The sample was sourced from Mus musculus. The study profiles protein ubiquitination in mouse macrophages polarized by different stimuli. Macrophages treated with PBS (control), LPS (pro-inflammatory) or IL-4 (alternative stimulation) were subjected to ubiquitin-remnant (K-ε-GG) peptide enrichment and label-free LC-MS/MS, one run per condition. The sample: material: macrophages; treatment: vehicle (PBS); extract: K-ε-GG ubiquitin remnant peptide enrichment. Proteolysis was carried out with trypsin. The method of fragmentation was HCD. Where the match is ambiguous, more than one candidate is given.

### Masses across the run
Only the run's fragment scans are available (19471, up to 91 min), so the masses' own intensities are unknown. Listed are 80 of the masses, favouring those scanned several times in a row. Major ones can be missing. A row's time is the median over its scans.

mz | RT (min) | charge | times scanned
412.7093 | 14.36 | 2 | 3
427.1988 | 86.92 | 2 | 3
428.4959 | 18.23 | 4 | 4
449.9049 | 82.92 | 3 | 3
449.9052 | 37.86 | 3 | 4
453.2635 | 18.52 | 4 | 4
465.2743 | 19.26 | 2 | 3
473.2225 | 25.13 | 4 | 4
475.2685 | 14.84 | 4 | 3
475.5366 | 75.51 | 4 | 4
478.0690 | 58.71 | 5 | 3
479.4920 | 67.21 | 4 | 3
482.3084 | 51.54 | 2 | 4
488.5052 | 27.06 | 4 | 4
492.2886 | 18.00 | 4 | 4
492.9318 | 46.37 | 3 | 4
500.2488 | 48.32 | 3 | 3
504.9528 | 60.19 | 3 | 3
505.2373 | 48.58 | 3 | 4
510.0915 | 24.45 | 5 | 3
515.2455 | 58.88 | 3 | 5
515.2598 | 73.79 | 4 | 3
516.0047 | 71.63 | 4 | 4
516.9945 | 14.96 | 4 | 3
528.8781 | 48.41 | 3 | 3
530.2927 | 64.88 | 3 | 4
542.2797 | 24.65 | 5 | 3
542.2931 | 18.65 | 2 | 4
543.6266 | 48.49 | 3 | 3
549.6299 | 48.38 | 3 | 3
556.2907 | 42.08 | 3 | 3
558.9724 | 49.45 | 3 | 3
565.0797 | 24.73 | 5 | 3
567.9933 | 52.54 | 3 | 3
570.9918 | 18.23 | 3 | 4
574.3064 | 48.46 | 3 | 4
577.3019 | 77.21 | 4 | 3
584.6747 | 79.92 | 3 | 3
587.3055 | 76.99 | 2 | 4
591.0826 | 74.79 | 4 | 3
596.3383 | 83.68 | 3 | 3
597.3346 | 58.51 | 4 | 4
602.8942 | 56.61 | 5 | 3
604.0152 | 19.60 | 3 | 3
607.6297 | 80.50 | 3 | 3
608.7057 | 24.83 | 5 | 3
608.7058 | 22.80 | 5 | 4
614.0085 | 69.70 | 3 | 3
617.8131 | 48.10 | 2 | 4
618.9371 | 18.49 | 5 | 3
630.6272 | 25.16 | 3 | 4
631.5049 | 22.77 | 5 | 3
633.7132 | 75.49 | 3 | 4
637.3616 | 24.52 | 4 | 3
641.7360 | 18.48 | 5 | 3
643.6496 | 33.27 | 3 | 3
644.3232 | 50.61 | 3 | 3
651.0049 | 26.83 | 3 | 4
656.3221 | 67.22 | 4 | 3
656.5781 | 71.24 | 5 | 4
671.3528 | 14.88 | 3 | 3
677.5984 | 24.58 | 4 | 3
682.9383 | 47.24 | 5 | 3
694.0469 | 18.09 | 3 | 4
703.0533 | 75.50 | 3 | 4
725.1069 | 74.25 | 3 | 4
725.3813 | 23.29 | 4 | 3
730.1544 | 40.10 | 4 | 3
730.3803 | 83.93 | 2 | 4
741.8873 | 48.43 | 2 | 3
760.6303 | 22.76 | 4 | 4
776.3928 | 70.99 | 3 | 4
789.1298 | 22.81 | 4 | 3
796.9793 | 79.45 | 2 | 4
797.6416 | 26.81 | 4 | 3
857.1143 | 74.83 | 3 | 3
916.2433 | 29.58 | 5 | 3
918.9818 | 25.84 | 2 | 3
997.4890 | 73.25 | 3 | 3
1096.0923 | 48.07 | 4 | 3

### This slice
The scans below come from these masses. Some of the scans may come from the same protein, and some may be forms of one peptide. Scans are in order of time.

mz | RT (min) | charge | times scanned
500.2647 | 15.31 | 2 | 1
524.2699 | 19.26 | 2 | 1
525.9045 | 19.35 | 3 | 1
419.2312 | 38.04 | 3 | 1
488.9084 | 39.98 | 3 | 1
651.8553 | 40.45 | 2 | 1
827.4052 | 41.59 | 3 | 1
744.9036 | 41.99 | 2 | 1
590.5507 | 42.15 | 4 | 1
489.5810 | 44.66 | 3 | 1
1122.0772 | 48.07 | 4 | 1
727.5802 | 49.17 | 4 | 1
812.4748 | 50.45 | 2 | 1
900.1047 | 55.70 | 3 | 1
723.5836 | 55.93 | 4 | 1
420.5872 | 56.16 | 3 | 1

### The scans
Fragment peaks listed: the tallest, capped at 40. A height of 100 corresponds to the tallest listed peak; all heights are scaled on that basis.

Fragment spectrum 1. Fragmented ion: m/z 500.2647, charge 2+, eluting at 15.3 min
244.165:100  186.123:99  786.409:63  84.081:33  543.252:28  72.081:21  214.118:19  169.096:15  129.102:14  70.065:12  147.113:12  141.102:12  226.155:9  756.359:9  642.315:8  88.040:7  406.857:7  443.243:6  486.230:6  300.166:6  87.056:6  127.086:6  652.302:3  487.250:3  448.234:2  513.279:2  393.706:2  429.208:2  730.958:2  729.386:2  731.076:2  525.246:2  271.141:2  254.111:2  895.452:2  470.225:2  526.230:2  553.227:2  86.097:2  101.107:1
Fragment assignments: 244.165 [y2], 186.123 [a2], 786.409 [y6], 84.081 [imm(K-NH3)], 543.252 [internal GK(gg)QD], 72.081 [imm(V)], 214.118 [b2], 129.102 [y1-H2O], 70.065 [imm(P)], 147.113 [y1], 226.155 [y2-H2O], 756.359 [b6], 88.040 [imm(D)], 443.243 [y7 2+], 486.230 [internal K(gg)QD], 300.166 [internal GK(gg)], 87.056 [a1], 487.250 [y4], 513.279 [b4], 393.706 [y6 2+], 729.386 [y5], 271.141 [b3], 254.111 [b3-NH3], 470.225 [y4-NH3], 101.107 [imm(K)]
Candidate peptides:
* NVGK(gg)QDPK (99%)
Source protein: 26S proteasome non-ATPase regulatory subunit 14 (Psmd14, O35593)

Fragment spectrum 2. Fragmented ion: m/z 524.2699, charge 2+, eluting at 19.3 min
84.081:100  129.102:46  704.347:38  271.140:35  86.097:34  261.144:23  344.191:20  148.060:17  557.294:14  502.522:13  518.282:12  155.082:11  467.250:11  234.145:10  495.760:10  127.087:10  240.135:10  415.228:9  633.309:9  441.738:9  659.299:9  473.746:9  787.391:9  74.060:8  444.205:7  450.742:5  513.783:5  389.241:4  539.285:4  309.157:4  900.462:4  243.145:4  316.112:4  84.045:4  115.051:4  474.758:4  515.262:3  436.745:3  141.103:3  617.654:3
Fragment assignments: 84.081 [imm(K-NH3)], 704.347 [y6], 86.097 [imm(L/I)], 261.144 [y2], 344.191 [b2], 148.060 [y1], 518.282 [y4], 415.228 [b3], 633.309 [y5], 441.738 [b7-H2O 2+], 659.299 [b5], 473.746 [y7 2+], 787.391 [b6], 74.060 [a1], 444.205 [internal ADEK], 450.742 [b7 2+], 389.241 [y3], 316.112 [internal ADE], 84.045 [imm(E-H2O)], 515.262 [prec-H2O 2+]
Candidate peptides:
* TK(gg)ADEKLE (99%)
Source protein: Transmembrane 6 superfamily member 1 (Tm6sf1, P58749)

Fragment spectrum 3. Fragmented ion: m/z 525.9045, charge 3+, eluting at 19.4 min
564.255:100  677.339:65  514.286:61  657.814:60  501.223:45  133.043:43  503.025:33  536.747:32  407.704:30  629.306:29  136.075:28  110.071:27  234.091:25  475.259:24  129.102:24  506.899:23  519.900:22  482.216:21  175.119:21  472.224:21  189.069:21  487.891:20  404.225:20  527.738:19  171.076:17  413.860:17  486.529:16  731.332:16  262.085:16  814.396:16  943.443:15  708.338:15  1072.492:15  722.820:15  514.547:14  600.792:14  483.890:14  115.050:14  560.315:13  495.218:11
Fragment assignments: 564.255 [y4], 677.339 [y5], 657.814 [y9 2+], 133.043 [a1], 536.747 [y8 2+], 407.704 [y6 2+], 110.071 [imm(H)], 234.091 [a2], 519.900 [prec-H2O 3+], 175.119 [y1], 472.224 [y7 2+], 404.225 [y3], 527.738 [y8-H2O 2+], 262.085 [b2], 814.396 [y6], 943.443 [y7], 708.338 [y10 2+], 1072.492 [y8]
Candidate peptides:
* C(cam)TK(gg)EEHLC(cam)TQR (99%)
Source protein: Tropomyosin 3, related sequence 7 (Tpm3-rs7, D3Z2H9)

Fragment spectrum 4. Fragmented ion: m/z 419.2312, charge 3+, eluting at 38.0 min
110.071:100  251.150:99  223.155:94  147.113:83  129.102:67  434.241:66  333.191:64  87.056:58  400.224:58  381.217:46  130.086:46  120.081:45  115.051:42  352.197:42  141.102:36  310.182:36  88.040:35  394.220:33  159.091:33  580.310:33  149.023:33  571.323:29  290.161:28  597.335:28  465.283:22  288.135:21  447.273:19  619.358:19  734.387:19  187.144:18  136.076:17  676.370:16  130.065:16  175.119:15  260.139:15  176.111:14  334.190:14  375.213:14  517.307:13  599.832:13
Fragment assignments: 110.071 [imm(H)], 251.150 [b2], 223.155 [a2], 147.113 [y1], 129.102 [y1-H2O], 434.241 [y3], 333.191 [y2], 130.086 [y1-NH3], 352.197 [b3], 88.040 [imm(D)], 159.091 [imm(W)], 580.310 [b5], 465.283 [b4], 288.135 [internal TW], 447.273 [b4-H2O], 676.370 [y4], 260.139 [internal TW-CO], 334.190 [b3-H2O]
Candidate peptides:
* HITLDK(gg)TWK (99%)
Source protein: N-acetylneuraminate-9-phosphate synthase (Nans, Q99J77)

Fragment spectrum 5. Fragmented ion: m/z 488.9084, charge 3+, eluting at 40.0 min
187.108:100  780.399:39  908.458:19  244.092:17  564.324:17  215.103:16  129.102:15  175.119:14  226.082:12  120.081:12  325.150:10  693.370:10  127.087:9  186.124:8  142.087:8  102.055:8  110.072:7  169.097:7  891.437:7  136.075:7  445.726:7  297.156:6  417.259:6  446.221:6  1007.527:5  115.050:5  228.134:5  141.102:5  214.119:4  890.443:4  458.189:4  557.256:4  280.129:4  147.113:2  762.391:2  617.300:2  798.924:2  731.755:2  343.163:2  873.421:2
Fragment assignments: 187.108 [a2], 780.399 [y5], 908.458 [y6], 244.092 [internal EN], 564.324 [y3], 215.103 [b2], 175.119 [y1], 226.082 [internal EN-H2O], 120.081 [imm(F)], 325.150 [internal VEN-H2O], 693.370 [y4], 186.124 [internal NV-CO], 102.055 [imm(E)], 891.437 [y6-NH3], 445.726 [y6-H2O 2+], 417.259 [y2], 446.221 [y6-NH3 2+], 1007.527 [y7], 228.134 [internal VQ], 214.119 [internal NV], 890.443 [y6-H2O], 458.189 [b4], 557.256 [b5], 762.391 [y5-H2O], 617.300 [y9-NH3 2+], 343.163 [internal VEN]
Candidate peptides:
* DVENVQSEFK(gg)R (99%)
Source protein: Uncharacterized protein (Trim12c, Q8CC73)

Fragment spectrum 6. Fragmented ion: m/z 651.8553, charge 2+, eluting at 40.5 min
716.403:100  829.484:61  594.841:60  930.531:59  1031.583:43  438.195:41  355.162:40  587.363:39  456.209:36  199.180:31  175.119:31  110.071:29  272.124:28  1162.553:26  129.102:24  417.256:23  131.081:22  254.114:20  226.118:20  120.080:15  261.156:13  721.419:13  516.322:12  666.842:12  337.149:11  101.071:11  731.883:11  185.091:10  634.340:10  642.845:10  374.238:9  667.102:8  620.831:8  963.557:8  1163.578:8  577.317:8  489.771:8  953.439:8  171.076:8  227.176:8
Fragment assignments: 716.403 [y5], 829.484 [y6], 930.531 [y7], 1031.583 [y8], 355.162 [b4-H2O], 587.363 [y4], 456.209 [b5-H2O], 175.119 [y1], 272.124 [b3], 417.256 [y2], 254.114 [b3-H2O], 516.322 [y3], 642.845 [prec-H2O 2+], 171.076 [b2]
Candidate peptides:
* (ac)-AGTTTIEAVK(gg)R (99%)
Source protein: Tropomyosin 3, related sequence 7 (Tpm3-rs7, D3Z2H9)

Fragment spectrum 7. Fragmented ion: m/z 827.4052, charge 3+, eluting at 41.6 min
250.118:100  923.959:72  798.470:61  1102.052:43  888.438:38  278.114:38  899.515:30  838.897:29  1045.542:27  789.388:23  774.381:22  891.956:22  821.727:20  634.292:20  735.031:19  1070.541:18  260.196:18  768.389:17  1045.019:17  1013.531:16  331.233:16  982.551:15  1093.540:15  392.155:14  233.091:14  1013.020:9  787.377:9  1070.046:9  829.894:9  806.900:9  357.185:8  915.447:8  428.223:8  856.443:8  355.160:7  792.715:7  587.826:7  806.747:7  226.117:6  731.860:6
Fragment assignments: 250.118 [a2], 923.959 [y16 2+], 798.470 [y7], 1102.052 [y18 2+], 888.438 [y15 2+], 278.114 [b2], 899.515 [y8], 838.897 [y14 2+], 789.388 [y19 3+], 774.381 [y13 2+], 891.956 [y16-CH4SO 2+], 821.727 [prec-NH3 3+], 634.292 [b4], 735.031 [y18 3+], 1070.541 [y18-CH4SO 2+ M+1], 260.196 [y2], 1045.019 [y17 2+], 331.233 [y3], 982.551 [y9-CH4SO], 1093.540 [y18-NH3 2+], 392.155 [b3], 1013.020 [y17-CH4SO 2+], 787.377 [b6-NH3], 1070.046 [y18-CH4SO 2+], 829.894 [y14-H2O 2+], 806.900 [y14-CH4SO 2+], 357.185 [internal NK(gg)], 428.223 [internal NK(gg)A], 856.443 [y15-CH4SO 2+], 355.160 [internal PEQ], 587.826 [y10 2+]
Candidate peptides:
* NYNK(gg)AVEEEDKM(ox)TPEQLAIK (99%)
Source protein: 26S proteasome non-ATPase regulatory subunit 14 (Psmd14, O35593)

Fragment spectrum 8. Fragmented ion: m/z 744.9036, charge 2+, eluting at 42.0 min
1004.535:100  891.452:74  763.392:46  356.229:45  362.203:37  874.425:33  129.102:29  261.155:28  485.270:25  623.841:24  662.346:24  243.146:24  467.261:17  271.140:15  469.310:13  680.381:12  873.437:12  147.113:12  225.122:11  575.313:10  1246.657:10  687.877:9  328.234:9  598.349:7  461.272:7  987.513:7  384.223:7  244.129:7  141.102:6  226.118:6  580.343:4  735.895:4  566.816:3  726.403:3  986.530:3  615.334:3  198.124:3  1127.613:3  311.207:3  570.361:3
Fragment assignments: 1004.535 [y9], 891.452 [y8], 763.392 [y7], 356.229 [internal LK(gg)], 362.203 [y3], 874.425 [y8-NH3], 129.102 [y1-H2O], 261.155 [y2], 485.270 [b3], 623.841 [y10 2+], 662.346 [y6], 243.146 [y2-H2O], 467.261 [b3-H2O], 469.310 [internal LK(gg)I], 680.381 [y11 2+], 873.437 [y8-H2O], 147.113 [y1], 225.122 [b2-H2O], 575.313 [y5], 328.234 [internal LK(gg)-CO], 598.349 [b4], 461.272 [y4], 987.513 [y9-NH3], 244.129 [y2-NH3], 580.343 [b4-H2O], 735.895 [prec-H2O 2+], 986.530 [y9-H2O], 1127.613 [b9], 570.361 [a4]
Candidate peptides:
* (ac)-SLK(gg)IQTSNVTNK (99%)
Source protein: RNA-binding protein Raly (Raly, Q64012)

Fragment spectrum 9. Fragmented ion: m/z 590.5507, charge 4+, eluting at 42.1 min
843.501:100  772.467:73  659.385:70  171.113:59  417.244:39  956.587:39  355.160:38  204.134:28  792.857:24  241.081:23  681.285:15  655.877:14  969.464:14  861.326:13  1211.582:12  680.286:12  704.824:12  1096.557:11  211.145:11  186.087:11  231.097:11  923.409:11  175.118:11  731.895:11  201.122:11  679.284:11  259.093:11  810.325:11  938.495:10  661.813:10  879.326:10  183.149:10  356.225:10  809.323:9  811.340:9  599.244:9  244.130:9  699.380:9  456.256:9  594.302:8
Fragment assignments: 843.501 [y7], 772.467 [y6], 659.385 [y5], 171.113 [b2], 417.244 [y4], 956.587 [y8], 355.160 [internal PEQ], 204.134 [y2], 241.081 [internal EE-H2O], 655.877 [y11 2+], 231.097 [internal EE-CO], 259.093 [internal EE], 244.130 [internal DK], 456.256 [internal K(gg)NV]
Candidate peptides:
* AVEEEDKM(ox)TPEQLAIK(gg)NVGK (90%)
Source protein: 26S proteasome non-ATPase regulatory subunit 14 (Psmd14, O35593)

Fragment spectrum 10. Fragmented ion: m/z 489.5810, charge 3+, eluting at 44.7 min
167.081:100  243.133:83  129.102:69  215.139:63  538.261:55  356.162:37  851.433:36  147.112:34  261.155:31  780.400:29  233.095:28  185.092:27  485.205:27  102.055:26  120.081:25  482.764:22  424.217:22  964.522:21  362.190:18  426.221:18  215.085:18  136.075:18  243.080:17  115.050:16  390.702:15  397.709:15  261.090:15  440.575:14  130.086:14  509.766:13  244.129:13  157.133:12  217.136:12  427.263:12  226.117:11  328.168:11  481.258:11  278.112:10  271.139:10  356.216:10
Fragment assignments: 243.133 [internal LE], 129.102 [y1-H2O], 215.139 [internal LE-CO], 538.261 [y4], 356.162 [b3-H2O], 851.433 [y6], 147.112 [y1], 261.155 [y2], 780.400 [y5], 233.095 [a2], 485.205 [b4-H2O], 102.055 [a1], 482.764 [y7 2+], 424.217 [y3], 964.522 [y7], 426.221 [y6 2+], 136.075 [imm(Y)], 243.080 [b2-H2O], 390.702 [y5 2+], 261.090 [b2], 130.086 [y1-NH3], 244.129 [y2-NH3], 427.263 [internal LAK(gg)], 278.112 [internal NY], 356.216 [internal LEL]
Candidate peptides:
* EMLELAK(gg)NYNK (99%)
Source protein: 26S proteasome non-ATPase regulatory subunit 14 (Psmd14, O35593)

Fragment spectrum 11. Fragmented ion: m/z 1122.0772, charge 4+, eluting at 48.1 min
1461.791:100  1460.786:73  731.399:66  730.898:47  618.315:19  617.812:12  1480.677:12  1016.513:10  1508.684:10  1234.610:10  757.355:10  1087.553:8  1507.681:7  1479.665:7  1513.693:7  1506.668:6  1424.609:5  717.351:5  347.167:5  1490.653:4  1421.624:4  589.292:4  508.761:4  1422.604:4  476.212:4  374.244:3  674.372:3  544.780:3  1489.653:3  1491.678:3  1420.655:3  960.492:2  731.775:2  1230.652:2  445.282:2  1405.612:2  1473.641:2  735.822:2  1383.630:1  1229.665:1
Fragment assignments: 1461.791 [y12], 731.399 [b6], 618.315 [b5], 674.372 [y11 2+], 1229.665 [y21 2+]
Candidate peptides:
* LLEDFISDVK(gg)HQLQC(cam)SDIEILQGVENIIKRSHTFSMK (50%)
* LLEDFISDVKHQLQC(cam)SDIEILQGVENIIK(gg)RSHTFSMK (5%)
Same sequence; the site is what is uncertain.
Source protein: Uncharacterized protein (Trim12c, Q8CC73), if the peptide is right

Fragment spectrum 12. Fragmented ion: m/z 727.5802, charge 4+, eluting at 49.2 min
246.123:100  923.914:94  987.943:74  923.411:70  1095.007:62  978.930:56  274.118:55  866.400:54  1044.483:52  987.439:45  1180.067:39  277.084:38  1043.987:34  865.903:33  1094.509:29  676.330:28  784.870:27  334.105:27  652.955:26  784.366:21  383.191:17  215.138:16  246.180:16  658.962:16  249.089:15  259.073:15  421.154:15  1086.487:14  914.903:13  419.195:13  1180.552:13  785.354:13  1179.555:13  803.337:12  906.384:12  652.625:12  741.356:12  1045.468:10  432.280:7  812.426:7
Fragment assignments: 246.123 [a2], 923.914 [y14 2+ M+1], 987.943 [y15 2+ M+1], 923.411 [y14 2+], 1095.007 [y17 2+ M+1], 978.930 [y15-NH3 2+], 274.118 [b2], 866.400 [y13 2+ M+1], 1044.483 [b9-H2O], 987.439 [y15 2+], 277.084 [internal M(ox)E], 1043.987 [y16 2+], 865.903 [y13 2+], 1094.509 [y17 2+], 676.330 [y10 2+], 784.870 [y12 2+ M+1], 334.105 [internal M(ox)EG], 784.366 [y12 2+], 215.138 [internal LT], 246.180 [y2], 249.089 [internal M(ox)E-CO], 259.073 [internal M(ox)E-H2O], 421.154 [b3], 914.903 [y14-NH3 2+], 1179.555 [y19 2+], 803.337 [b7-H2O], 1045.468 [b9-NH3], 432.280 [y4], 812.426 [y7]
Candidate peptides:
* SWM(ox)EGLTLQDYSEHC(cam)K(gg)HNESVVK (99%)
Source protein: 26S proteasome non-ATPase regulatory subunit 14 (Psmd14, O35593)

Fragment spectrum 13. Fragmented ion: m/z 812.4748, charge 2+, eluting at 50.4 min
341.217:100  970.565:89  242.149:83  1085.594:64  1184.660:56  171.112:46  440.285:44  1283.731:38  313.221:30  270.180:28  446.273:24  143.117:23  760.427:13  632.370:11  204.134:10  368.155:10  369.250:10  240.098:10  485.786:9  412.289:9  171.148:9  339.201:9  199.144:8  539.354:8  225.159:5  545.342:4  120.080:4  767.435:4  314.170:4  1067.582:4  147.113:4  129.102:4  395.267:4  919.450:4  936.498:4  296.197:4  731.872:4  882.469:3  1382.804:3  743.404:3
Fragment assignments: 341.217 [b4], 970.565 [y8], 242.149 [b3], 1085.594 [y9], 1184.660 [y10], 171.112 [b2], 440.285 [b5], 1283.731 [y11], 313.221 [a4], 270.180 [internal VAV], 446.273 [y3], 143.117 [a2], 760.427 [y6], 632.370 [y5], 204.134 [y2], 369.250 [internal VAVV], 485.786 [y8 2+], 412.289 [a5], 171.148 [internal VV-CO], 339.201 [internal PIQ], 199.144 [internal VV], 539.354 [b6], 545.342 [y4], 767.435 [internal PIQSVK(gg)], 314.170 [internal VVD], 1067.582 [y9-H2O], 147.113 [y1], 129.102 [y1-H2O], 1382.804 [y12], 743.404 [y6-NH3]
Candidate peptides:
* AVAVVVDPIQSVK(gg)GK (99%)
Source protein: 26S proteasome non-ATPase regulatory subunit 14 (Psmd14, O35593)

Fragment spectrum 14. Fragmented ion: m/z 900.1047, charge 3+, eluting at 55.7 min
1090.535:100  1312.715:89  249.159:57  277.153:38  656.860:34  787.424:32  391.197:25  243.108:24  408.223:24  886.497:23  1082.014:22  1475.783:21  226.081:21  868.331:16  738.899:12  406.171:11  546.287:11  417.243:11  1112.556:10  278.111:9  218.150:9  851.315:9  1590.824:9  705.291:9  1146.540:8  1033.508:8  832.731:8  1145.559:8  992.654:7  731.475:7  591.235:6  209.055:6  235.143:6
Fragment assignments: 1090.535 [y18 2+], 1312.715 [y11], 249.159 [a2], 277.153 [b2], 656.860 [y11 2+], 787.424 [y7], 391.197 [b3], 243.108 [internal NQ], 886.497 [y8], 1082.014 [y18-NH3 2+], 1475.783 [y12], 406.171 [internal YNQ], 546.287 [y5], 417.243 [y4], 278.111 [internal YN], 218.150 [y2], 1033.508 [y17-NH3 2+], 1145.559 [y19-H2O 2+], 591.235 [internal PSENY]
Candidate peptides:
* IYNQPSENYNYPSK(gg)VLQEAQAK (90%)
Source protein: Transmembrane 6 superfamily member 1 (Tm6sf1, P58749)

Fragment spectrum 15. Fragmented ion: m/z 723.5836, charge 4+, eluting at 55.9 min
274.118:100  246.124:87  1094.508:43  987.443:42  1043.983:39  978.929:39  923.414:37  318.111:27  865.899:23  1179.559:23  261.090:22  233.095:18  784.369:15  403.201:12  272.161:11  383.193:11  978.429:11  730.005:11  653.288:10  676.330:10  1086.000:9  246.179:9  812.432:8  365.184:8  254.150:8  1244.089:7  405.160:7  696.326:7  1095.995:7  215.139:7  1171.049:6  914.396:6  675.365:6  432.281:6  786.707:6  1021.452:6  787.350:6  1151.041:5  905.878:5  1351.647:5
Relative to scan 12, this peptide measures about 15.99 Da lighter. Shared peaks include scan 12's y10 2+, y12 2+, y13 2+, y14 2+, y15 2+, y16 2+, y17 2+ and y19 2+. Shifted by that mass: that scan's b3 to 405.160.
Fragment assignments: 274.118 [b2], 246.124 [a2], 1094.508 [y17 2+], 987.443 [y15 2+], 1043.983 [y16 2+], 978.929 [y15-NH3 2+], 923.414 [y14 2+], 318.111 [internal MEG], 865.899 [y13 2+], 1179.559 [y19 2+], 261.090 [internal ME], 233.095 [internal ME-CO], 784.369 [y12 2+], 272.161 [y5-H2O 2+], 978.429 [y15-H2O 2+], 730.005 [y17 3+], 676.330 [y10 2+], 1086.000 [y17-NH3 2+], 246.179 [y2], 812.432 [y7], 1244.089 [y20 2+], 405.160 [b3], 696.326 [y16 3+], 215.139 [internal LT], 1171.049 [y19-NH3 2+], 914.396 [y14-H2O 2+], 675.365 [y6], 432.281 [y4], 786.707 [y19 3+], 787.350 [b7-H2O], 1151.041 [y18 2+], 1351.647 [y10]
Candidate peptides:
* SWMEGLTLQDYSEHC(cam)K(gg)HNESVVK (99%)
Source protein: 26S proteasome non-ATPase regulatory subunit 14 (Psmd14, O35593)

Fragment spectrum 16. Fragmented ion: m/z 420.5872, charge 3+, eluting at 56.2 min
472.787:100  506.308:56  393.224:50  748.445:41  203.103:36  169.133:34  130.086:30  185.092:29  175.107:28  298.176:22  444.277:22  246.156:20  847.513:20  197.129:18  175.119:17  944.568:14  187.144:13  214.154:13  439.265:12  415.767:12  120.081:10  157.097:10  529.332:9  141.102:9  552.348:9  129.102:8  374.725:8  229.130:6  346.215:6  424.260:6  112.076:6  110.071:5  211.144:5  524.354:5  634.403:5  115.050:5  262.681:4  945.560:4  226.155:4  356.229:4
Fragment assignments: 472.787 [y7 2+], 506.308 [y4], 393.224 [y3], 748.445 [y5], 203.103 [b2], 169.133 [internal PV-CO], 185.092 [b2-H2O], 175.107 [a2], 298.176 [b3-H2O], 246.156 [y2], 847.513 [y6], 197.129 [internal PV], 175.119 [y1], 944.568 [y7], 439.265 [internal PVK(gg)], 120.081 [imm(F)], 529.332 [y8 2+], 552.348 [internal IPVK(gg)], 374.725 [y5 2+], 229.130 [y2-NH3], 424.260 [y6 2+], 211.144 [internal IP], 356.229 [internal K(gg)L]
Candidate peptides:
* TTIPVK(gg)LFAR (99%)
Source protein: RNA-binding protein Raly (Raly, Q64012)

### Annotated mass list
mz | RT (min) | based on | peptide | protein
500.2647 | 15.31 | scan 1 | NVGK(gg)QDPK | Psmd14
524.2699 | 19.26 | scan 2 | TK(gg)ADEKLE | Tm6sf1
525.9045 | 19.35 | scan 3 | C(cam)TK(gg)EEHLC(cam)TQR | Tpm3-rs7
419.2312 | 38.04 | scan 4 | HITLDK(gg)TWK | Nans
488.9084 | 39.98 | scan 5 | DVENVQSEFK(gg)R | Trim12c
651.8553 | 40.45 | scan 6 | (ac)-AGTTTIEAVK(gg)R | Tpm3-rs7
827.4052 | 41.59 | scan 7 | NYNK(gg)AVEEEDKM(ox)TPEQLAIK | Psmd14
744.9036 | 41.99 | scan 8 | (ac)-SLK(gg)IQTSNVTNK | Raly
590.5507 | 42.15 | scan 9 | AVEEEDKM(ox)TPEQLAIK(gg)NVGK | Psmd14
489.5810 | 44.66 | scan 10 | EMLELAK(gg)NYNK | Psmd14
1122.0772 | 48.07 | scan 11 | LLEDFISDVK(gg)HQLQC(cam)SDIEILQGVENIIKRSHTFSMK (only a guess) | Trim12c, if the peptide is right
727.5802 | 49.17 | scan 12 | SWM(ox)EGLTLQDYSEHC(cam)K(gg)HNESVVK | Psmd14
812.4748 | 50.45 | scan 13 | AVAVVVDPIQSVK(gg)GK | Psmd14
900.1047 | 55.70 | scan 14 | IYNQPSENYNYPSK(gg)VLQEAQAK | Tm6sf1
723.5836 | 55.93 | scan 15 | SWMEGLTLQDYSEHC(cam)K(gg)HNESVVK | Psmd14
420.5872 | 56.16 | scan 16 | TTIPVK(gg)LFAR | Raly

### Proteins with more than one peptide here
- Scans 1, 7, 9, 10, 12, 13 and 15: 6 peptides of 26S proteasome non-ATPase regulatory subunit 14 (Psmd14, O35593). These scans cover residues 140-154 and 224-281 of its 310 residues.
- Scans 2 and 14: 2 peptides of Transmembrane 6 superfamily member 1 (Tm6sf1, P58749). These scans cover residues 188-209 and 363-370 of its 370 residues.
- Scans 3 and 6: 2 peptides of Tropomyosin 3, related sequence 7 (Tpm3-rs7, D3Z2H9). These scans cover residues 2-12 and 226-236 of its 248 residues.
- Scans 8 and 16: 2 peptides of RNA-binding protein Raly (Raly, Q64012). These scans cover residues 2-13 and 160-169 of its 312 residues.